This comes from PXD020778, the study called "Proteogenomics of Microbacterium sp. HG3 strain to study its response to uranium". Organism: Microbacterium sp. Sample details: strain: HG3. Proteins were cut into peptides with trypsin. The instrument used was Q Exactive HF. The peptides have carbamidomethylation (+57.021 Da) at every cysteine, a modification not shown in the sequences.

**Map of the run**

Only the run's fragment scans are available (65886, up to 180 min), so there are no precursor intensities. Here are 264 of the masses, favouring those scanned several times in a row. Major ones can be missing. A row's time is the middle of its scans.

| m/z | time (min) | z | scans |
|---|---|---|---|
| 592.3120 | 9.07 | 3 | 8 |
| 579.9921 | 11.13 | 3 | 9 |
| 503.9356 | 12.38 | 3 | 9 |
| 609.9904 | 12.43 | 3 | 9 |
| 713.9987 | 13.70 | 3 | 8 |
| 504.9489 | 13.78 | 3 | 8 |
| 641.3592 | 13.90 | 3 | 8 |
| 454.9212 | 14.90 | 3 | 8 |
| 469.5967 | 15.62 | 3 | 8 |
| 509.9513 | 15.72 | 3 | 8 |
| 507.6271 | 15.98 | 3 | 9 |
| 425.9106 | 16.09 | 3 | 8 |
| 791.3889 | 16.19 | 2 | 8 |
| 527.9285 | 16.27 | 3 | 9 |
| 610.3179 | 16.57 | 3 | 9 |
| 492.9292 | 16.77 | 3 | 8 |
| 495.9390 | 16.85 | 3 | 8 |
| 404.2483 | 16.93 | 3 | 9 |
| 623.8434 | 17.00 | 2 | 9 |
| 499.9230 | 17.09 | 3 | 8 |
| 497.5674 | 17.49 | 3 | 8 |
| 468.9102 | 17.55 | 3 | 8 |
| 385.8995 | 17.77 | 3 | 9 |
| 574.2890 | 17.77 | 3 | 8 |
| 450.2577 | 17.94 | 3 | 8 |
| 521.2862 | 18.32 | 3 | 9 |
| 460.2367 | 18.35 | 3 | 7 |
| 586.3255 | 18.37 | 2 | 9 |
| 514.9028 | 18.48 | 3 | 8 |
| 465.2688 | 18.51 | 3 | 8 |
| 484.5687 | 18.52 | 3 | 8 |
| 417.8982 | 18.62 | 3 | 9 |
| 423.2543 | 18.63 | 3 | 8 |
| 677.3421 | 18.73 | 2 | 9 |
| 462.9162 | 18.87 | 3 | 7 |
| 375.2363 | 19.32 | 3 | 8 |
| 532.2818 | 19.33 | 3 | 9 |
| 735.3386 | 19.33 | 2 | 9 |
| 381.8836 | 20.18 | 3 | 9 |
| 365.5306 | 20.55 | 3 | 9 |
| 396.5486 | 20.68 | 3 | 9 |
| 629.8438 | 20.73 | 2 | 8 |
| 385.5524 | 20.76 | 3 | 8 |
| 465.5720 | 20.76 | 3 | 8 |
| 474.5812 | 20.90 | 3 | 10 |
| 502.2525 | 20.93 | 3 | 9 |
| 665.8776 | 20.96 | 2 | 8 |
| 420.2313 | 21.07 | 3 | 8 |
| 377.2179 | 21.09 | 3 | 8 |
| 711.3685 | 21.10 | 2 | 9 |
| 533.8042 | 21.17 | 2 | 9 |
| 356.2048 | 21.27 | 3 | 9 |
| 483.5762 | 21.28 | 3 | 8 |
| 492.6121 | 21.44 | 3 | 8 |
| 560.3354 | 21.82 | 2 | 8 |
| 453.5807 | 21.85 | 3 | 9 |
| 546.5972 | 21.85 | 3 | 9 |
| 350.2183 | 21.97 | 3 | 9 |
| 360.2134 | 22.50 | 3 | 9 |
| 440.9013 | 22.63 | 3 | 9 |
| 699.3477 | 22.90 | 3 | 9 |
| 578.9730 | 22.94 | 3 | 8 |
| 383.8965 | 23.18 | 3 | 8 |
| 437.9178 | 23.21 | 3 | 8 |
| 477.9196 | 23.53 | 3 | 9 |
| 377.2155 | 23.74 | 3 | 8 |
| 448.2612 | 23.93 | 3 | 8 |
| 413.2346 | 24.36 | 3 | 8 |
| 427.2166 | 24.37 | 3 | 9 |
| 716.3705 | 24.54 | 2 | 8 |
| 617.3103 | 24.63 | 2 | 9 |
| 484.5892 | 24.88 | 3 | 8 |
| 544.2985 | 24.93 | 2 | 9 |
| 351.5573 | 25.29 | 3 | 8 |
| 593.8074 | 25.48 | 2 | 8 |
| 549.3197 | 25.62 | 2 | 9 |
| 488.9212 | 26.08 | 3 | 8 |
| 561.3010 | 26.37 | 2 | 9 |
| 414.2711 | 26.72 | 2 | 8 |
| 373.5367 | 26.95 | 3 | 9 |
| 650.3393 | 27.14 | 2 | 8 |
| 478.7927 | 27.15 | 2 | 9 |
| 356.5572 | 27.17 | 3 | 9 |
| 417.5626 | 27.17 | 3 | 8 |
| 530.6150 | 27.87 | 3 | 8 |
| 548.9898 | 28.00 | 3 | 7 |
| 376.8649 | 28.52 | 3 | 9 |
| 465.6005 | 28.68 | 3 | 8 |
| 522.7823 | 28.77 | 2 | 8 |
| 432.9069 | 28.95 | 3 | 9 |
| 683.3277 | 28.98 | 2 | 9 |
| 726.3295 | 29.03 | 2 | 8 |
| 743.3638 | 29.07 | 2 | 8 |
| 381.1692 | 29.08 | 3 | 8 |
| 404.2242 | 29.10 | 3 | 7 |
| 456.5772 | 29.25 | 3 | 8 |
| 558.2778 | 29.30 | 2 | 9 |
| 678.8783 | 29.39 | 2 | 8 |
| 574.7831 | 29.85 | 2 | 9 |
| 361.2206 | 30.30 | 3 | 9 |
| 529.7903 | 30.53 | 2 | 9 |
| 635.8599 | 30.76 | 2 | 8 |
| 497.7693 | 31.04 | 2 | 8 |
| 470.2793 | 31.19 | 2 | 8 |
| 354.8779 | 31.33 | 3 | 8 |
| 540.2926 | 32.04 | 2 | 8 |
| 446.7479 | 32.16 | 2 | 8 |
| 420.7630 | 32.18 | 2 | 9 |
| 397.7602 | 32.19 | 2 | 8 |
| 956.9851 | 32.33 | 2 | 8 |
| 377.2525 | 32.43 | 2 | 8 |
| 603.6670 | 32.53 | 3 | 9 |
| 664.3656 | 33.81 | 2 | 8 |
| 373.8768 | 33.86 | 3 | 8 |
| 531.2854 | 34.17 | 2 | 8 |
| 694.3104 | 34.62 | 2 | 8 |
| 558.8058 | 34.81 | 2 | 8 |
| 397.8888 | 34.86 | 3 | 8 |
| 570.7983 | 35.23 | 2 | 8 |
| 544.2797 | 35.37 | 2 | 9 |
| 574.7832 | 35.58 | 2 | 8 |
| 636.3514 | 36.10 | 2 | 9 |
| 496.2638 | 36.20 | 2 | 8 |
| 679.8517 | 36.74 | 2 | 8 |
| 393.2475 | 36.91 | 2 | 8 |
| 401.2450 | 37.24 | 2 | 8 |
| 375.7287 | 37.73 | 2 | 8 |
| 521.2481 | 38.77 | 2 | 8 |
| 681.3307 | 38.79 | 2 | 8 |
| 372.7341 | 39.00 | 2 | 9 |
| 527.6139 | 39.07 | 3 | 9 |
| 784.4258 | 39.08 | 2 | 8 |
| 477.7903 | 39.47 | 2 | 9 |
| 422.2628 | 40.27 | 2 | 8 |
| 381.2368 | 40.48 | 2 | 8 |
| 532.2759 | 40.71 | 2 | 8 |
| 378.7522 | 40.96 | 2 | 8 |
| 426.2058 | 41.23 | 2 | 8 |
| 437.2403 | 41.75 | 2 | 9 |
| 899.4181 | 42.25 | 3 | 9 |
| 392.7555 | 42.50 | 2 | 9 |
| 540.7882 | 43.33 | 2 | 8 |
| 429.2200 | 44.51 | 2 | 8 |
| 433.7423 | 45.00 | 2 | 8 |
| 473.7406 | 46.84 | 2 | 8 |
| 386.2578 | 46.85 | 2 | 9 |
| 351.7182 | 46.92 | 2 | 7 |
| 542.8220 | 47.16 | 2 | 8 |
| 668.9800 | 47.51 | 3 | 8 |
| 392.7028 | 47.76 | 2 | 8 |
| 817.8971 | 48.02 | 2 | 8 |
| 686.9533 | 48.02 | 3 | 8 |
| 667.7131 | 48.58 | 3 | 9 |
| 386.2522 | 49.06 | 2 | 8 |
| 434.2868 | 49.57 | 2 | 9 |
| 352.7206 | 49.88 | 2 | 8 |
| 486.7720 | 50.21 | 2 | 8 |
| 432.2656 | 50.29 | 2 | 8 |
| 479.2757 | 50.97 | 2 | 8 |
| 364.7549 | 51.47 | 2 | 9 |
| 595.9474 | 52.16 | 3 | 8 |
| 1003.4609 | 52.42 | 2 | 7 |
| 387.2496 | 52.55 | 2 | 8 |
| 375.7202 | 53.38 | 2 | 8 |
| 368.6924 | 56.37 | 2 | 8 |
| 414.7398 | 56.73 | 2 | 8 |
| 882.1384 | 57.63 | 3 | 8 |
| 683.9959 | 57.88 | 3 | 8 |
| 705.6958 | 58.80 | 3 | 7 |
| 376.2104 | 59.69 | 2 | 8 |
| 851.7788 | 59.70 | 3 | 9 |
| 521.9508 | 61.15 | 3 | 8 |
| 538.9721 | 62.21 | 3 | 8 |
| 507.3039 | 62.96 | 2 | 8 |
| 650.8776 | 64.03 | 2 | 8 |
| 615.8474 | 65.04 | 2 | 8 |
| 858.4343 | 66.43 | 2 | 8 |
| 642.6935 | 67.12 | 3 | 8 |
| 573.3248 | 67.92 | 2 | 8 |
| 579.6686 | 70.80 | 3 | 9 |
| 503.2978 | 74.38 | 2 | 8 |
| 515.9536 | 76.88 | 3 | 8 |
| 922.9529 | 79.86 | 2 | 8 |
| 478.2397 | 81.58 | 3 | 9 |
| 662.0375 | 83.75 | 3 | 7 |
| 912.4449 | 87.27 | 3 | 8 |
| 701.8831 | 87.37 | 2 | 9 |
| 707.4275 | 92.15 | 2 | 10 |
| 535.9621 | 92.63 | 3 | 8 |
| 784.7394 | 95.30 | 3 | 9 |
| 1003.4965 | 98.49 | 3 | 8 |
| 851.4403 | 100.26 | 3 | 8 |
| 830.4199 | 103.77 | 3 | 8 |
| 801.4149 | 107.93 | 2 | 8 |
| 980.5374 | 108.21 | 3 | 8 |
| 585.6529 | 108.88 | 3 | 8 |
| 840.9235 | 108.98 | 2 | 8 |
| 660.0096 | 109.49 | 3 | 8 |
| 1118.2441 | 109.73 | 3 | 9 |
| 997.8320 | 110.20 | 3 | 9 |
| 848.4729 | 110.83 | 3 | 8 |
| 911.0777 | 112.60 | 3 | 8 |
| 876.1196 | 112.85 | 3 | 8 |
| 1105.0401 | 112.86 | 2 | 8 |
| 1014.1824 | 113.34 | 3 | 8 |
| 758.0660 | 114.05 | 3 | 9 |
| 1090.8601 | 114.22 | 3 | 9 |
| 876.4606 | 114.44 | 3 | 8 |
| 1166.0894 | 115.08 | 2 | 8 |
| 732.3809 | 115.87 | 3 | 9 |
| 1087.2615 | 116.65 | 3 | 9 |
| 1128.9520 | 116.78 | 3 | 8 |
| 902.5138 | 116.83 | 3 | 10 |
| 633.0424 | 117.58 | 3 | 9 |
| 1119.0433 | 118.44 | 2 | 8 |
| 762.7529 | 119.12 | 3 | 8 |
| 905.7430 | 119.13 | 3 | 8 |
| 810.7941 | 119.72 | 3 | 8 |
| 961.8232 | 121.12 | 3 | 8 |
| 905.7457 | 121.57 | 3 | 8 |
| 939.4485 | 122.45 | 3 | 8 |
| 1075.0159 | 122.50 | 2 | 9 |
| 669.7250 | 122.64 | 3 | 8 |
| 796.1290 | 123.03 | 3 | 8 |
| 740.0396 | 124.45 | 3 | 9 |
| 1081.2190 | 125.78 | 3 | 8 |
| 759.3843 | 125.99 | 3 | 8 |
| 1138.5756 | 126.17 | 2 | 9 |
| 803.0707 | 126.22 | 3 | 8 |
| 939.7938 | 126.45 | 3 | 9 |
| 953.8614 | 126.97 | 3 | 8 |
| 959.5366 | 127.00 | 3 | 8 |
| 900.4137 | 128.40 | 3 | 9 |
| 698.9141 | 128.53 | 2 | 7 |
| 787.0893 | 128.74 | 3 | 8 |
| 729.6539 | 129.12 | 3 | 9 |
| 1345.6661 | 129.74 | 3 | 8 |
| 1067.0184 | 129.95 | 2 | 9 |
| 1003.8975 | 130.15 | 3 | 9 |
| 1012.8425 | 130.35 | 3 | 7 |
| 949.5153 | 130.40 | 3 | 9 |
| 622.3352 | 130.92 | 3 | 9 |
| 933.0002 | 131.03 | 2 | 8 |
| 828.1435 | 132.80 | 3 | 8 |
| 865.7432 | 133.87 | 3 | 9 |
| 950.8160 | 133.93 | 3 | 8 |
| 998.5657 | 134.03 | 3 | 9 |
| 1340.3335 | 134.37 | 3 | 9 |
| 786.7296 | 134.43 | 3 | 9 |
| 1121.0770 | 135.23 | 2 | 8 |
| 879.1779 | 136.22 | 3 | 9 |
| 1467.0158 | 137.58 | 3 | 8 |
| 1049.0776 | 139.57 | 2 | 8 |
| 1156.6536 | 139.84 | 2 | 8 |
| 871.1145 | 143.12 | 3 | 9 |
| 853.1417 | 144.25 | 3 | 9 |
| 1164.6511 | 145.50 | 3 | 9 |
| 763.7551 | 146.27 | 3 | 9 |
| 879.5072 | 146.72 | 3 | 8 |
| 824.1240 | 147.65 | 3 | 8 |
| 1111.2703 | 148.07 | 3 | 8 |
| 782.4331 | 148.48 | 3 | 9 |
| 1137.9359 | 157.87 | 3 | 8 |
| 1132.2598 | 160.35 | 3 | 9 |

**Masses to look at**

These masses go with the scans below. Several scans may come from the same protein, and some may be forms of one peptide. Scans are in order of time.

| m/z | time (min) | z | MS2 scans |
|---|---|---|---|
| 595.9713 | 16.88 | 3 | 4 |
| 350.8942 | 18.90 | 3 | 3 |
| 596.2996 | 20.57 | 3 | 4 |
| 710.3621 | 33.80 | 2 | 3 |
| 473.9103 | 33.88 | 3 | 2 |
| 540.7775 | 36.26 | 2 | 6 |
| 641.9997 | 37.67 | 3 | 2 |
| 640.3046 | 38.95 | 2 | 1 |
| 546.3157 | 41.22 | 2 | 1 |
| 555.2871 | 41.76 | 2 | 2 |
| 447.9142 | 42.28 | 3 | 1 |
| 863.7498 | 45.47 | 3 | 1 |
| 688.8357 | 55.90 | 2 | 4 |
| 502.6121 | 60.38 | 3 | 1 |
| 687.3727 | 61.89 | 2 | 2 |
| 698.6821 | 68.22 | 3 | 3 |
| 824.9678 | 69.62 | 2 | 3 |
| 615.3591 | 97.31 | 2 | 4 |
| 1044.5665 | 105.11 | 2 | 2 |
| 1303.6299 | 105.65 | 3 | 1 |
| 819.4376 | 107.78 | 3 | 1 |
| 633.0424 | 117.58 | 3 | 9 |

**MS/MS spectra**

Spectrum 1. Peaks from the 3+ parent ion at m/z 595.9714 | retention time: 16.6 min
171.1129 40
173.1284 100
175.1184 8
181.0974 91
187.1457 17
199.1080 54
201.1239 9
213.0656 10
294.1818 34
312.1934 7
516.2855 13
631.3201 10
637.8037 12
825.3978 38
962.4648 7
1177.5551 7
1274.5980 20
Peak annotations: {"y1+": 175.1184, "y4+": 516.2855, "y5+": 631.3201, "y7+": 825.3978, "y8+": 962.4648, "y11+": 1177.5551, "y12+": 1274.5980, "y12++": 637.8037, "b2+": 201.1239, "a2+": 173.1284, "PT-CO internal": 171.1129, "PT-H2O internal": 181.0974, "PT internal": 199.1080, "IPT-H2O internal": 294.1818, "IPT internal": 312.1934}
Best hit: SIPTLPSGAHGHDNNIR (99%)
Source protein: Transcription termination factor Rho (rho, A0A4Y4B8I8, Microbacterium maritypicum)

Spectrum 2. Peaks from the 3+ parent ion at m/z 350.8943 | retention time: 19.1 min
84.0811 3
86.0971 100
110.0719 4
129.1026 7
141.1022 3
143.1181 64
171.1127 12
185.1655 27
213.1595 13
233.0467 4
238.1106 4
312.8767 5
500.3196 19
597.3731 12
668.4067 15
Peak annotations: {"y5+": 500.3196, "y6+": 597.3731, "y7+": 668.4067, "b2+": 171.1127, "y1-H2O+": 129.1026, "a2+": 143.1181, "IV-CO internal": 185.1655, "IV internal": 213.1595, "imm K-NH3": 84.0811, "imm L/I": 86.0971}
Best hit: GLIVAPPKAGK (90%)
Source protein: Transcription termination factor Rho (rho, A0A4Y4B8I8, Microbacterium maritypicum)

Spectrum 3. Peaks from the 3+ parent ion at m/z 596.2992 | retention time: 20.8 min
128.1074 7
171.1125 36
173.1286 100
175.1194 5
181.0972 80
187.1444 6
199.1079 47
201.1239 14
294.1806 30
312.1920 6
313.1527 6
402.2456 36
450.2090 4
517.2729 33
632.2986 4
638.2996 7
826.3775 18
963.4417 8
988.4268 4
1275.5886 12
Against scan 1, this peptide measures about 0.98 Da heavier. The peaks in common include that scan's b2+ and y1+. Moved by the same mass: that scan's y4+ to 517.2729, y5+ to 632.2986, y7+ to 826.3775, y8+ to 963.4417, y12+ to 1275.5886.
Peak annotations: {"y1+": 175.1194, "y3+": 402.2456, "y4+": 517.2729, "y5+": 632.2986, "y7+": 826.3775, "y8+": 963.4417, "y12+": 1275.5886, "y12++": 638.2996, "b2+": 201.1239, "a2+": 173.1286, "PT-CO internal": 171.1125, "PT-H2O internal": 181.0972, "PT internal": 199.1079, "IPT-H2O internal": 294.1806, "IPT internal": 312.1920, "PSGA internal": 313.1527, "PSGAH internal": 450.2090}
Best hit: SIPTLPSGAHGHDN[Deamidated]NIR (95%); SIPTLPSGAHGHDNN[Deamidated]IR (5%)
The fragments leave the site open.
Source protein: Transcription termination factor Rho (rho, A0A4Y4B8I8, Microbacterium maritypicum)

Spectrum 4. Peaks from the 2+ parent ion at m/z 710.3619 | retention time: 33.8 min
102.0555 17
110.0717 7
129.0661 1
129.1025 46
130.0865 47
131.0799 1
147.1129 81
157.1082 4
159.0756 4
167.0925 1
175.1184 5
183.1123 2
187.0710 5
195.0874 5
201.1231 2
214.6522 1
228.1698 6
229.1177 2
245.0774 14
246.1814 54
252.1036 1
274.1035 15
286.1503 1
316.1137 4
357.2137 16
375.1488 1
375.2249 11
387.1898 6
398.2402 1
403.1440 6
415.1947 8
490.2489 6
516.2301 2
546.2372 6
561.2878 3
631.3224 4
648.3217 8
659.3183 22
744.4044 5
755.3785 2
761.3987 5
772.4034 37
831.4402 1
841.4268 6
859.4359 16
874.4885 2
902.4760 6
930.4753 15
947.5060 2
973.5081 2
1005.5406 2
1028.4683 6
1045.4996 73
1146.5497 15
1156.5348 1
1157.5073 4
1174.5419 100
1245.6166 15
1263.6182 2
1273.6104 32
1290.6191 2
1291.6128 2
Peak annotations: {"y1+": 147.1129, "y2+": 246.1814, "y3+": 375.2249, "y4+": 490.2489, "y5+": 561.2878, "y6+": 648.3217, "y7+": 761.3987, "y8+": 874.4885, "y11+": 1263.6182, "b2+": 286.1503, "b3+": 415.1947, "b4+": 546.2372, "b5+": 659.3183, "b6+": 772.4034, "b7+": 859.4359, "b8+": 930.4753, "b9+": 1045.4996, "b10+": 1174.5419, "b11+": 1273.6104, "y1-H2O+": 129.1025, "y1-NH3+": 130.0865, "y2-H2O+": 228.1698, "y3-H2O+": 357.2137, "b6-NH3+": 755.3785, "b7-H2O+": 841.4268, "b9-NH3+": 1028.4683, "b10-H2O+": 1156.5348, "b10-NH3+": 1157.5073, "a5+": 631.3224, "a6+": 744.4044, "a7+": 831.4402, "a8+": 902.4760, "a10+": 1146.5497, "a11+": 1245.6166, "SA internal": 159.0756, "LS-H2O internal": 183.1123, "AD internal": 187.0710, "LS internal": 201.1231, "EV internal": 229.1177, "DE internal": 245.0774, "SAD internal": 274.1035, "ADE internal": 316.1137, "LSAD internal": 387.1898, "SADE internal": 403.1440, "imm E": 102.0555}
Best hit: REEMLLSADEVK (99%)
Source protein: Transcription termination factor Rho (rho, A0A4Y4B8I8, Microbacterium maritypicum)

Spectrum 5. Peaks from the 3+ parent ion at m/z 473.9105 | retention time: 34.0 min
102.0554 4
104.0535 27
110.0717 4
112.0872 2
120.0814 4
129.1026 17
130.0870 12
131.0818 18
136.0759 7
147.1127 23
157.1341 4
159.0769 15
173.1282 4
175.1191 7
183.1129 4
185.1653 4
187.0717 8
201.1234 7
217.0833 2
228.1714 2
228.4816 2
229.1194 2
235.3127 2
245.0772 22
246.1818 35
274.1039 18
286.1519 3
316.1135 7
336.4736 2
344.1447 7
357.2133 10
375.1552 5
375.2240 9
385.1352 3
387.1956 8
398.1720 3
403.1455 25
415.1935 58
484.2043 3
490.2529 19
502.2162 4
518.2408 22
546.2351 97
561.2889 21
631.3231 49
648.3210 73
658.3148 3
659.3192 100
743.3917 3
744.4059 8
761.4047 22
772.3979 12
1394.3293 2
Same neutral mass as scan 4, at another charge and at about the same time. Recurring here: that scan's b6+, y1+, y2+, y3+, y4+, y5+, y6+ and y7+.
Peak annotations: {"y1+": 147.1127, "y2+": 246.1818, "y3+": 375.2240, "y4+": 490.2529, "y5+": 561.2889, "y6+": 648.3210, "y7+": 761.4047, "b2+": 286.1519, "b3+": 415.1935, "b4+": 546.2351, "b5+": 659.3192, "b6+": 772.3979, "y1-H2O+": 129.1026, "y1-NH3+": 130.0870, "y2-H2O+": 228.1714, "y3-H2O+": 357.2133, "y7-H2O+": 743.3917, "b3-NH3+": 398.1720, "a3+": 387.1956, "a4+": 518.2408, "a5+": 631.3231, "a6+": 744.4059, "SA-CO internal": 131.0818, "SA internal": 159.0769, "LS-CO internal": 173.1282, "LS-H2O internal": 183.1129, "AD internal": 187.0717, "LS internal": 201.1234, "DE-CO internal": 217.0833, "EV internal": 229.1194, "DE internal": 245.0772, "SAD internal": 274.1039, "ADE internal": 316.1135, "DEV internal": 344.1447, "SADE internal": 403.1455, "imm E": 102.0554, "imm M": 104.0535, "imm R-NH3": 112.0872}
Best hit: REEMLLSADEVK (99%)
Source protein: Transcription termination factor Rho (rho, A0A4Y4B8I8, Microbacterium maritypicum)

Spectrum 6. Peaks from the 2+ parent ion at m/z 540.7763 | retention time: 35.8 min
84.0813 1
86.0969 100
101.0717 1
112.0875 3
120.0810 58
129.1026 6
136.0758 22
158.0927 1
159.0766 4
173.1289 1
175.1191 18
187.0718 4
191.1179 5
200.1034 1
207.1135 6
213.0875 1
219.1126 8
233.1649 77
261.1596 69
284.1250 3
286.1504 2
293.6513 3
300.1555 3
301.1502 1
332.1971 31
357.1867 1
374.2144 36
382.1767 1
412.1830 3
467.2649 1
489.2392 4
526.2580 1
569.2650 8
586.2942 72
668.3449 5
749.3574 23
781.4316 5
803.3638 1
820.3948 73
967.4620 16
Peak annotations: {"y1+": 175.1191, "y3+": 374.2144, "y4+": 489.2392, "y5+": 586.2942, "y5++": 293.6513, "y6+": 749.3574, "y7+": 820.3948, "y8+": 967.4620, "b2+": 261.1596, "b3+": 332.1971, "y1-NH3+": 158.0927, "y2-NH3+": 286.1504, "y3-NH3+": 357.1867, "y5-NH3+": 569.2650, "y7-NH3+": 803.3638, "a2+": 233.1649, "DA-CO internal": 159.0766, "DA internal": 187.0718, "FA-CO internal": 191.1179, "AQ internal": 200.1034, "PD internal": 213.0875, "FA internal": 219.1126, "PDA internal": 284.1250, "FAY internal": 382.1767, "PDAQ internal": 412.1830, "imm L/I": 86.0969, "imm Q": 101.0717, "imm R-NH3": 112.0875, "imm F": 120.0810, "imm Y": 136.0758}
Best hit: IFAYPDAQR (99%)

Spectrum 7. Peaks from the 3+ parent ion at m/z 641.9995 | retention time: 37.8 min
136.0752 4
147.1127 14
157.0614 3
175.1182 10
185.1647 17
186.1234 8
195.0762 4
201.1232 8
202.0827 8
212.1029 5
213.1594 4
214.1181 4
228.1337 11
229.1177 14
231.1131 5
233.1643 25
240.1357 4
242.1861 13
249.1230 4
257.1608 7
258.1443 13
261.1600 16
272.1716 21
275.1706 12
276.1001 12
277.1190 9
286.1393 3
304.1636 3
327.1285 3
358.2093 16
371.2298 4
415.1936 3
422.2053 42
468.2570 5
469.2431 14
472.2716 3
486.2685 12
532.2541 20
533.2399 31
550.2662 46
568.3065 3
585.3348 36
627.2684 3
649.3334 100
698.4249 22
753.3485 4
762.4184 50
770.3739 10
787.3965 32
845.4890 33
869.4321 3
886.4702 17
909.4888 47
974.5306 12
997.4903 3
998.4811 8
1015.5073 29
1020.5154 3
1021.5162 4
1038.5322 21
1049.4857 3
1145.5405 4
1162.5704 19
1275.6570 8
Peak annotations: {"y1+": 147.1127, "y2+": 275.1706, "y3+": 422.2053, "y4+": 550.2662, "y5+": 649.3334, "y6+": 762.4184, "y7+": 909.4888, "y8+": 1038.5322, "b2+": 242.1861, "b3+": 371.2298, "b4+": 472.2716, "b7+": 787.3965, "b8+": 886.4702, "b9+": 1015.5073, "b10+": 1162.5704, "b11+": 1275.6570, "y2-H2O+": 257.1608, "y2-NH3+": 258.1443, "y3-CH4SO+": 358.2093, "y4-CH4SO+": 486.2685, "y4-H2O+": 532.2541, "y4-NH3+": 533.2399, "y5-CH4SO+": 585.3348, "y7-CH4SO+": 845.4890, "y8-CH4SO+": 974.5306, "y8-H2O+": 1020.5154, "y8-NH3+": 1021.5162, "b5-H2O+": 568.3065, "b7-NH3+": 770.3739, "b8-NH3+": 869.4321, "b9-H2O+": 997.4903, "b9-NH3+": 998.4811, "b10-NH3+": 1145.5405, "LV-CO internal": 185.1647, "NV-CO internal": 186.1234, "VE-CO internal": 201.1232, "NS internal": 202.0827, "LV internal": 213.1594, "NV internal": 214.1181, "VQ internal": 228.1337, "VE internal": 229.1177, "FL-CO internal": 233.1643, "EF-CO internal": 249.1230, "FL internal": 261.1600, "QM[Oxidation] internal": 276.1001, "EF internal": 277.1190, "NSNV internal": 415.1936}
Best hit: LKETNSNVEFLVQM[Oxidation]QK (99%)
Source protein: Transcription termination factor Rho (rho, A0A4Y4B8I8, Microbacterium maritypicum)

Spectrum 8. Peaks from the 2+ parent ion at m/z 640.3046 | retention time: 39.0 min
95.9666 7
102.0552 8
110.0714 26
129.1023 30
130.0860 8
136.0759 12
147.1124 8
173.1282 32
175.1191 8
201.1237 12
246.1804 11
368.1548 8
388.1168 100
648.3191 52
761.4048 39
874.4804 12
Compared with scan 4, this peptide measures about 140.11 Da lighter. The peaks in common include that scan's y1+, y2+, y6+, y7+ and y8+.
Peak annotations: {"y1+": 147.1124, "y2+": 246.1804, "y6+": 648.3191, "y7+": 761.4048, "y8+": 874.4804, "y1-H2O+": 129.1023, "y1-NH3+": 130.0860, "b3-H2O+": 388.1168, "a1+": 102.0552, "LS-CO internal": 173.1282, "LS internal": 201.1237}
Best hit: EEM[Oxidation]LLSADEVK (90%)
Source protein: Transcription termination factor Rho (rho, A0A4Y4B8I8, Microbacterium maritypicum)

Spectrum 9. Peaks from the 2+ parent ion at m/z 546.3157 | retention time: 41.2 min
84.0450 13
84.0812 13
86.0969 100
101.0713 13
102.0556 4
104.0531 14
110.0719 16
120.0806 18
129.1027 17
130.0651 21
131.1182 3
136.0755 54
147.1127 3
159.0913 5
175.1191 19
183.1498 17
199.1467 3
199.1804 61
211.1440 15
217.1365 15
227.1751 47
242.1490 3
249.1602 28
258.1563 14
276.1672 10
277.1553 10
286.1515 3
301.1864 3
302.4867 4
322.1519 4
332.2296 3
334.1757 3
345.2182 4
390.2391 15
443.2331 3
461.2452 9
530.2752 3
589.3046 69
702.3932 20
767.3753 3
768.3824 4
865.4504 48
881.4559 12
Peak annotations: {"y1+": 175.1191, "y5+": 461.2452, "y7+": 589.3046, "y8+": 702.3932, "y9+": 865.4504, "b2+": 227.1751, "b3+": 390.2391, "y3-NH3+": 286.1515, "y5-H2O+": 443.2331, "a2+": 199.1804, "IGA internal": 242.1490, "IY-CO internal": 249.1602, "IY internal": 277.1553, "YIG internal": 334.1757, "imm L/I": 86.0969, "imm Y": 136.0755}
Best hit: LIYIGAGTAGR (99%)
Source protein: N-acetylmuramic acid 6-phosphate etherase (murQ, A0AAD3X3Q7, Microbacterium maritypicum)

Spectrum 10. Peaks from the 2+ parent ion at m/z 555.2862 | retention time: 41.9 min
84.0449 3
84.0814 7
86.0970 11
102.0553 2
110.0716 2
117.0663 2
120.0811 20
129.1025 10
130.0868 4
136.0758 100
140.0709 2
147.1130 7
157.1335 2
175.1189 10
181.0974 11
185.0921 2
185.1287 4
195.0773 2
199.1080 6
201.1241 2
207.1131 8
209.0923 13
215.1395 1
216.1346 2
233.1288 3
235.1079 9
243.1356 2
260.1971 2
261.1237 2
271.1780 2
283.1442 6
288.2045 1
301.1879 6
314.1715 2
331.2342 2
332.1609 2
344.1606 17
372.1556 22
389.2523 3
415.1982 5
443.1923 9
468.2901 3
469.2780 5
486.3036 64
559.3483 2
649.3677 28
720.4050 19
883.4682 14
Peak annotations: {"y1+": 175.1189, "y2+": 288.2045, "y3+": 389.2523, "y4+": 486.3036, "y5+": 649.3677, "y6+": 720.4050, "y7+": 883.4682, "y2-NH3+": 271.1780, "y4-H2O+": 468.2901, "y4-NH3+": 469.2780, "b2-H2O+": 209.0923, "b3-H2O+": 372.1556, "b4-H2O+": 443.1923, "a1+": 102.0553, "a2+": 199.1080, "YA-CO internal": 207.1131, "TL internal": 215.1395, "PY-CO internal": 233.1288, "YA internal": 235.1079, "PY internal": 261.1237, "PYA internal": 332.1609, "imm E-H2O": 84.0449, "imm L/I": 86.0970, "imm Y": 136.0758}
Best hit: EPYAYPTLR (99%)

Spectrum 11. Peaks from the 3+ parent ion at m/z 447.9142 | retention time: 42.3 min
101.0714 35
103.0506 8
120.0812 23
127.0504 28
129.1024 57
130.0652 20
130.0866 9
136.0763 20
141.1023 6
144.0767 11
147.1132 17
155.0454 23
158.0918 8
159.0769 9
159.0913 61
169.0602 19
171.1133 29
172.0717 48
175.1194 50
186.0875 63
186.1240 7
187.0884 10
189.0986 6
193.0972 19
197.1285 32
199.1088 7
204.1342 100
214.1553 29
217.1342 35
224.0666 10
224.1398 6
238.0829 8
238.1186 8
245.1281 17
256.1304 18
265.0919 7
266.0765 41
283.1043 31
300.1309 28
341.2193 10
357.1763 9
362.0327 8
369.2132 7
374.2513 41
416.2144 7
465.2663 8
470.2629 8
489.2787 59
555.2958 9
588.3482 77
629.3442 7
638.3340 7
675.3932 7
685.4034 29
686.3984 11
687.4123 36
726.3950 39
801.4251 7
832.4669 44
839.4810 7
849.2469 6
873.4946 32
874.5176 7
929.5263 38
Peak annotations: {"y1+": 147.1132, "y2+": 204.1342, "y4+": 416.2144, "y6+": 685.4034, "y7+": 832.4669, "y8+": 929.5263, "y8++": 465.2663, "b2+": 172.0717, "b3+": 300.1309, "y1-H2O+": 129.1024, "y1-NH3+": 130.0866, "y2-H2O+": 186.1240, "y5-NH3+": 555.2958, "b2-NH3+": 155.0454, "b3-NH3+": 283.1043, "a2+": 144.0767, "PFLRPD internal": 726.3950, "imm Q": 101.0714, "imm F": 120.0812}
Best hit: NGQLPFLRPDGK (99%)
Further peaks fit a co-eluting peptide: TPSAIWVVDAKR (3+), giving y1+ 175.1194, b2+ 199.1088, b4+ 357.1763, y3+ 374.2513, b5+ 470.2629, y4+ 489.2787, y5+ 588.3482, y6+ 687.4123, y7+ 873.4946

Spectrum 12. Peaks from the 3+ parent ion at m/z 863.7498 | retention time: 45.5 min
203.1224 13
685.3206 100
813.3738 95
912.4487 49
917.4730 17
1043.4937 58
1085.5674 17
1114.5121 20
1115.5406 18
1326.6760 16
Peak annotations: {"y6+": 685.3206, "y7+": 813.3738, "y8+": 912.4487, "y9+": 1043.4937, "y10+": 1114.5121, "b9+": 917.4730, "b11+": 1085.5674, "b14-H2O+": 1326.6760}
Best hit: GTTSSVLRDPATGTMAMVQGGQMHR (90%)

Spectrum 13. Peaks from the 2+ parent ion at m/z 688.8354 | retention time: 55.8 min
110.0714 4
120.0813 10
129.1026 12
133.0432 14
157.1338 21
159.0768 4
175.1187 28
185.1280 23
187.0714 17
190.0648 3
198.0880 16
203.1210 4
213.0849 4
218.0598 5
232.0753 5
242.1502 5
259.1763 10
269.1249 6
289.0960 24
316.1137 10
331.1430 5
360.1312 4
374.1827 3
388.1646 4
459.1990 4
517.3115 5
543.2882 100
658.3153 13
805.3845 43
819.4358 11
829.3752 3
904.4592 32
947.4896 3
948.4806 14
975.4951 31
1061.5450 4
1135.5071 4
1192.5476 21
Peak annotations: {"y1+": 175.1187, "y5+": 543.2882, "y6+": 658.3153, "y7+": 805.3845, "y8+": 904.4592, "y9+": 975.4951, "y10+": 1135.5071, "y11+": 1192.5476, "b2+": 185.1280, "b3+": 242.1502, "a2+": 157.1338, "GC-CO internal": 190.0648, "DP internal": 213.0849, "GC internal": 218.0598, "CA internal": 232.0753, "AGC internal": 289.0960, "CAV internal": 331.1430, "AGCA internal": 360.1312, "GCAV internal": 388.1646, "imm F": 120.0813, "imm C(cam)": 133.0432}
Best hit: LAGCAVFDPVGDR (99%)
Source protein: CBS domain-containing protein (F6W70_05555, A0A4Y4B508, Microbacterium maritypicum)

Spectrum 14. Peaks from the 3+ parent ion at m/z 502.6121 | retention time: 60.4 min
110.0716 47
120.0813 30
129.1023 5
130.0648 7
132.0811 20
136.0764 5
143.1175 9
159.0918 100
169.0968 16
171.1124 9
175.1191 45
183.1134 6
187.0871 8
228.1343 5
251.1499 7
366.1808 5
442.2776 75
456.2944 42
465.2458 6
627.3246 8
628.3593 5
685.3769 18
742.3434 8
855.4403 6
Peak annotations: {"y1+": 175.1191, "y4+": 442.2776, "y5+": 628.3593, "y6+": 685.3769, "b2+": 251.1499, "b3+": 366.1808, "b4+": 465.2458, "AV-CO internal": 143.1175, "PA internal": 169.0968, "AV internal": 171.1124, "imm H": 110.0716, "imm W": 159.0918}
Best hit: LHDVLTAAGWPAVR (99%)

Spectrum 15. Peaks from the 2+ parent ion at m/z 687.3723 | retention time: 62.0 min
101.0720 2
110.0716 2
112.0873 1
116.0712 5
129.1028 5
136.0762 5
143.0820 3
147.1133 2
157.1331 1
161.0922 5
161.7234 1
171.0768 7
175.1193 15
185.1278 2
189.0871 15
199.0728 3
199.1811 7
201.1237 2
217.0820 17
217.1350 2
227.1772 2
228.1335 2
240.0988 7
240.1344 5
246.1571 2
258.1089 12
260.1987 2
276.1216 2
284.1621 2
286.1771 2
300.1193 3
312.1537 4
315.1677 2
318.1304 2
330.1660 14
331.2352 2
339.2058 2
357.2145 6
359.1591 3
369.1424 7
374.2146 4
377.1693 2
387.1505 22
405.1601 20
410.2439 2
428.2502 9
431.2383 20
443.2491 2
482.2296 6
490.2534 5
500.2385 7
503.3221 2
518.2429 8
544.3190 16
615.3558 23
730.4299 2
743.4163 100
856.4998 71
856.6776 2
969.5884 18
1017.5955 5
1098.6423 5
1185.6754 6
Peak annotations: {"y1+": 175.1193, "y2+": 246.1571, "y4+": 374.2146, "y5+": 431.2383, "y6+": 544.3190, "y7+": 615.3558, "y9+": 743.4163, "y10+": 856.4998, "y11+": 969.5884, "y12+": 1098.6423, "y13+": 1185.6754, "b2+": 189.0871, "b3+": 276.1216, "b4+": 405.1601, "b5+": 518.2429, "b2-H2O+": 171.0768, "b3-H2O+": 258.1089, "b4-H2O+": 387.1505, "b5-H2O+": 500.2385, "a2+": 161.0922, "a4+": 377.1693, "a5+": 490.2534, "AA internal": 143.0820, "AL-CO internal": 157.1331, "AL internal": 185.1278, "SE-H2O internal": 199.0728, "IL-CO internal": 199.1811, "SE internal": 217.0820, "IL internal": 227.1772, "LGG internal": 228.1335, "TSE-H2O internal": 300.1193, "SEI-H2O internal": 312.1537, "TSE internal": 318.1304, "SEI internal": 330.1660, "SEIL internal": 443.2491, "imm R-NH3": 112.0873}
Best hit: STSEILGAALGGAAR (99%)

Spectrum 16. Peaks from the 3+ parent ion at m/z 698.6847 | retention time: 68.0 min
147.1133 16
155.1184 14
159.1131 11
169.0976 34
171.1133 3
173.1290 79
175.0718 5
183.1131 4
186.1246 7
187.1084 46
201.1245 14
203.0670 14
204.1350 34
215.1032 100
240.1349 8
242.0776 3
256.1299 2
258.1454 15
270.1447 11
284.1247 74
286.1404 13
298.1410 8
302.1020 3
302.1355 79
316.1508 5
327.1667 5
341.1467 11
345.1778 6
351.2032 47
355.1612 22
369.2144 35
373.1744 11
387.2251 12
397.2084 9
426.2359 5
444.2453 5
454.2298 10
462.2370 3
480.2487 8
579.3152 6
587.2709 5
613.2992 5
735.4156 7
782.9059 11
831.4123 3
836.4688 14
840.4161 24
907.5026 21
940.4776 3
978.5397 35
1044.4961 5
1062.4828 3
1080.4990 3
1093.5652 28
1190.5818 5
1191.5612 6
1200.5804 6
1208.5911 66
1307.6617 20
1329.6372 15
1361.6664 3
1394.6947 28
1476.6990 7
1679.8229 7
Peak annotations: {"y1+": 147.1133, "y2+": 204.1350, "y3+": 351.2032, "y4+": 480.2487, "y5+": 579.3152, "y6+": 735.4156, "y7+": 836.4688, "y8+": 907.5026, "y9+": 978.5397, "y10+": 1093.5652, "y11+": 1208.5911, "y12+": 1307.6617, "y13+": 1394.6947, "y15++": 782.9059, "y16+": 1679.8229, "y16++": 840.4161, "y18++": 940.4776, "b2+": 215.1032, "b3+": 302.1355, "b6+": 587.2709, "y2-H2O+": 186.1246, "y4-H2O+": 462.2370, "y11-H2O+": 1190.5818, "y11-NH3+": 1191.5612, "y16-H2O++": 831.4123, "b3-H2O+": 284.1247, "b4-H2O+": 397.2084, "a2+": 187.1084, "GL internal": 171.1133, "SI-CO internal": 173.1290, "DS-CO internal": 175.0718, "SI-H2O internal": 183.1131, "SI internal": 201.1245, "DS internal": 203.0670, "GLS-H2O internal": 240.1349, "GLS internal": 258.1454, "IN[Deamidated]G internal": 286.1404, "DSI-H2O internal": 298.1410, "DSI internal": 316.1508, "SIN[Deamidated]G internal": 373.1744}
Best hit: VDSIN[Deamidated]GLSVDDAATRVEFGK (99%)
Source protein: Transcription termination factor Rho (rho, A0A4Y4B8I8, Microbacterium maritypicum)

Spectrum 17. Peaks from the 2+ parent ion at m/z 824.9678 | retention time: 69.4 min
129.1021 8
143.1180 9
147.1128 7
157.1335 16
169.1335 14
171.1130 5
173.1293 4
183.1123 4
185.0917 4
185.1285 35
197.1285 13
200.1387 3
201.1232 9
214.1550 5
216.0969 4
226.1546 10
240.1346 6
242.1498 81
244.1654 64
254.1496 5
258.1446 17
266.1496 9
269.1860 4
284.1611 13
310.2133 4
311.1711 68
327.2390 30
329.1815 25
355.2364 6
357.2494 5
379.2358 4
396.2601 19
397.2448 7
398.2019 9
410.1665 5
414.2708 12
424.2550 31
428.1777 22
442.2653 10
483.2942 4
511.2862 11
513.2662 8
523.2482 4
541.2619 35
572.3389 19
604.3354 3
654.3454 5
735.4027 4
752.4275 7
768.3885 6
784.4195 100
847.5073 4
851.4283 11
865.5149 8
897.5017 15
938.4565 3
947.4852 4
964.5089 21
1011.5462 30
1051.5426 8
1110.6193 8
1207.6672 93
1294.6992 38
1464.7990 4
Peak annotations: {"y1+": 147.1128, "y2+": 244.1654, "y3+": 357.2494, "y5+": 572.3389, "y7+": 784.4195, "y8+": 897.5017, "y9+": 1011.5462, "y10+": 1110.6193, "y11+": 1207.6672, "y11++": 604.3354, "y12+": 1294.6992, "y14+": 1464.7990, "b2+": 185.1285, "b3+": 242.1498, "b4+": 355.2364, "b5+": 442.2653, "b8+": 752.4275, "b9+": 865.5149, "y1-H2O+": 129.1021, "y2-H2O+": 226.1546, "b5-H2O+": 424.2550, "b8-NH3+": 735.4027, "b9-H2O+": 847.5073, "a2+": 157.1335, "a3+": 214.1550, "a4+": 327.2390, "a5+": 414.2708, "GL-CO internal": 143.1180, "PV-CO internal": 169.1335, "GL internal": 171.1130, "LS-CO internal": 173.1293, "LS-H2O internal": 183.1123, "SP internal": 185.0917, "PV internal": 197.1285, "LS internal": 201.1232, "SQ internal": 216.0969, "GLS-H2O internal": 240.1346, "GLS internal": 258.1446, "SPV-H2O internal": 266.1496, "SPV internal": 284.1611, "PVN internal": 311.1711, "SQI internal": 329.1815, "LSPV internal": 397.2448, "SPVN internal": 398.2019, "PDSQ internal": 428.1777, "PDSQI internal": 541.2619}
Best hit: IAGLSPVNIPDSQIPK (99%)

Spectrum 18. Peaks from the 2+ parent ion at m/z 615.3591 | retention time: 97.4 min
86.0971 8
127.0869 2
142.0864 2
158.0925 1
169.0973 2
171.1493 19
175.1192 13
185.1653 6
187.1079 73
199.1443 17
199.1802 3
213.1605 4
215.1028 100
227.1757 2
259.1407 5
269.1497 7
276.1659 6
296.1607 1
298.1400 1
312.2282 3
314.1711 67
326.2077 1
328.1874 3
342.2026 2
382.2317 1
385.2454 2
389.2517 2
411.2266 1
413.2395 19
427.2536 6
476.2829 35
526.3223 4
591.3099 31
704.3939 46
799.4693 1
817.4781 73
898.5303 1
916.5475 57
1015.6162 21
Peak annotations: {"y1+": 175.1192, "y2+": 276.1659, "y3+": 389.2517, "y4+": 476.2829, "y5+": 591.3099, "y5++": 296.1607, "y6+": 704.3939, "y7+": 817.4781, "y8+": 916.5475, "y9+": 1015.6162, "b2+": 215.1028, "b3+": 314.1711, "b4+": 413.2395, "b5+": 526.3223, "y1-NH3+": 158.0925, "y2-NH3+": 259.1407, "y7-H2O+": 799.4693, "y8-H2O+": 898.5303, "a2+": 187.1079, "a4+": 385.2454, "VV-CO internal": 171.1493, "VL-CO internal": 185.1653, "VV internal": 199.1443, "LL-CO internal": 199.1802, "VL internal": 213.1605, "LL internal": 227.1757, "VVL internal": 312.2282, "LLD internal": 342.2026, "imm L/I": 86.0971}
Best hit: DVVVLLDSITR (99%)
Source protein: Transcription termination factor Rho (rho, A0A4Y4B8I8, Microbacterium maritypicum)

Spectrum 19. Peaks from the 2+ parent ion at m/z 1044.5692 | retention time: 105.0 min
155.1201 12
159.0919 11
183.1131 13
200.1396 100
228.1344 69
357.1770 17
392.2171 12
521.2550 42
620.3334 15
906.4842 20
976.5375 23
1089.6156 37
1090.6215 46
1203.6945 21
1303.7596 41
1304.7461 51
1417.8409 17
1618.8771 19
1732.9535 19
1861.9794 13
Peak annotations: {"y4+": 392.2171, "y5+": 521.2550, "y6+": 620.3334, "y10+": 976.5375, "y11+": 1089.6156, "y13+": 1303.7596, "b2+": 228.1344, "b3+": 357.1770, "a2+": 200.1396, "y11+ M+1": 1090.6215}
Best hit: NIENGGSLTILATALVETGSK (90%)
Source protein: Transcription termination factor Rho (rho, A0A4Y4B8I8, Microbacterium maritypicum)

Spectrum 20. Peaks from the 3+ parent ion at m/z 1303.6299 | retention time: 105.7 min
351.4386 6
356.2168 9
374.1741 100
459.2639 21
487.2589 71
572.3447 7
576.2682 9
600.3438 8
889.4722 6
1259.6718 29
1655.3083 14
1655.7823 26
Peak annotations: {"y9+": 889.4722, "y12+": 1259.6718, "b3+": 374.1741, "b4+": 487.2589, "b5+": 600.3438, "a4+": 459.2639, "a5+": 572.3447, "IEI internal": 356.2168, "PSYVE internal": 576.2682}
Best hit: MIEILPSYVEGAWWTPSSDAEATDVRDASTGEVVAR (60%)

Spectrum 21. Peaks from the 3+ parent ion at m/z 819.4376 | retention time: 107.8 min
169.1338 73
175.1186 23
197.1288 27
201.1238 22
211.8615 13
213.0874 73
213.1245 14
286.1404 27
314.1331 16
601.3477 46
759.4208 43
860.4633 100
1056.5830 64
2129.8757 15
Peak annotations: {"y1+": 175.1186, "y5+": 601.3477, "y7+": 759.4208, "y8+": 860.4633, "y10+": 1056.5830, "b3+": 286.1404, "PV-CO internal": 169.1338, "PV internal": 197.1288, "VT internal": 201.1238, "PD internal": 213.0874, "TPD internal": 314.1331}
Best hit: IGDVFGIDAVVTPDPVTGTPMVVR with an M+1 precursor (90%)

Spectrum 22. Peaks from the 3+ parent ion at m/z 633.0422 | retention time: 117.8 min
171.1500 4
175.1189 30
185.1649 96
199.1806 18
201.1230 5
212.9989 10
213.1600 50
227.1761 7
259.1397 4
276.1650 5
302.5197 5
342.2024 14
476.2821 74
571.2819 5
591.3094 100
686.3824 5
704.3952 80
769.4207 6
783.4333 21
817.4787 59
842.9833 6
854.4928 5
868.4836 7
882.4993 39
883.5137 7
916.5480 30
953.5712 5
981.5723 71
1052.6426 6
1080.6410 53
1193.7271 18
Relative to scan 18, the neutral mass is about 667.40 Da heavier. Recurring here: scan 18's y1+, y2+, y4+, y5+, y6+, y7+ and y8+. Moved by the same mass: scan 18's b2+ to 882.4993 (b8+ here), b3+ to 981.5723 (b9+ here), b4+ to 1080.6410 (b10+ here), b5+ to 1193.7271 (b11+ here).
Peak annotations: {"y1+": 175.1189, "y2+": 276.1650, "y4+": 476.2821, "y5+": 591.3094, "y6+": 704.3952, "y7+": 817.4787, "y8+": 916.5480, "y15++": 842.9833, "b2+": 213.1600, "b3+": 342.2024, "b7+": 783.4333, "b8+": 882.4993, "b9+": 981.5723, "b10+": 1080.6410, "b11+": 1193.7271, "y2-NH3+": 259.1397, "y6-H2O+": 686.3824, "y16-H2O++": 883.5137, "a2+": 185.1649, "a9+": 953.5712, "a10+": 1052.6426, "LL-CO internal": 199.1806, "SI internal": 201.1230, "LL internal": 227.1761}
Best hit: LVELGRDVVVLLDSITR (99%)
Source protein: Transcription termination factor Rho (rho, A0A4Y4B8I8, Microbacterium maritypicum)

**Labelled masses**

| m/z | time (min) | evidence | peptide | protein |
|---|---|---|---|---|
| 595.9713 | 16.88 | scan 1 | SIPTLPSGAHGHDNNIR | rho |
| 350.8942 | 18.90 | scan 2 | GLIVAPPKAGK | rho |
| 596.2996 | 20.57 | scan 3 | SIPTLPSGAHGHDN[Deamidated]NIR (site uncertain) | rho |
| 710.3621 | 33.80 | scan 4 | REEMLLSADEVK | rho |
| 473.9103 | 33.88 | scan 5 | REEMLLSADEVK | rho |
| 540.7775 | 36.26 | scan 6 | IFAYPDAQR | - |
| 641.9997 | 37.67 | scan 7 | LKETNSNVEFLVQM[Oxidation]QK | rho |
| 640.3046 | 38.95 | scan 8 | EEM[Oxidation]LLSADEVK | rho |
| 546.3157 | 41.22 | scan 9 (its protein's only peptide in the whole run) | LIYIGAGTAGR | murQ (rests on one peptide) |
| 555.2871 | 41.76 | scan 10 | EPYAYPTLR | - |
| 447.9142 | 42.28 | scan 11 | NGQLPFLRPDGK | - |
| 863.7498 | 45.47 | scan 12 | GTTSSVLRDPATGTMAMVQGGQMHR | - |
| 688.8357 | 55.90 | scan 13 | LAGCAVFDPVGDR | CBS domain-containing protein (A0A4Y4B508) |
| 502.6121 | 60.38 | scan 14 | LHDVLTAAGWPAVR | - |
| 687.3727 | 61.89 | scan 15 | STSEILGAALGGAAR | - |
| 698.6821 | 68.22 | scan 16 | VDSIN[Deamidated]GLSVDDAATRVEFGK | rho |
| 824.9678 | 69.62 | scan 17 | IAGLSPVNIPDSQIPK | - |
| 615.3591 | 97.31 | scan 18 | DVVVLLDSITR | rho |
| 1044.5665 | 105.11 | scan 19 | NIENGGSLTILATALVETGSK | rho |
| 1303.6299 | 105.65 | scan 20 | MIEILPSYVEGAWWTPSSDAEATDVRDASTGEVVAR (uncertain) | - |
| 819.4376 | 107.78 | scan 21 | IGDVFGIDAVVTPDPVTGTPMVVR with an M+1 precursor | - |
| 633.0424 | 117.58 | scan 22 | LVELGRDVVVLLDSITR | rho |

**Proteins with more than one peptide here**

- Scans 1, 2, 3, 4, 5, 7, 8, 16, 18, 19 and 22: 9 peptides of Transcription termination factor Rho (rho, A0A4Y4B8I8, Microbacterium maritypicum). These scans cover residues 320-339, 375-385, 454-470, 507-527, 568-579 and 604-636 of its 636 residues.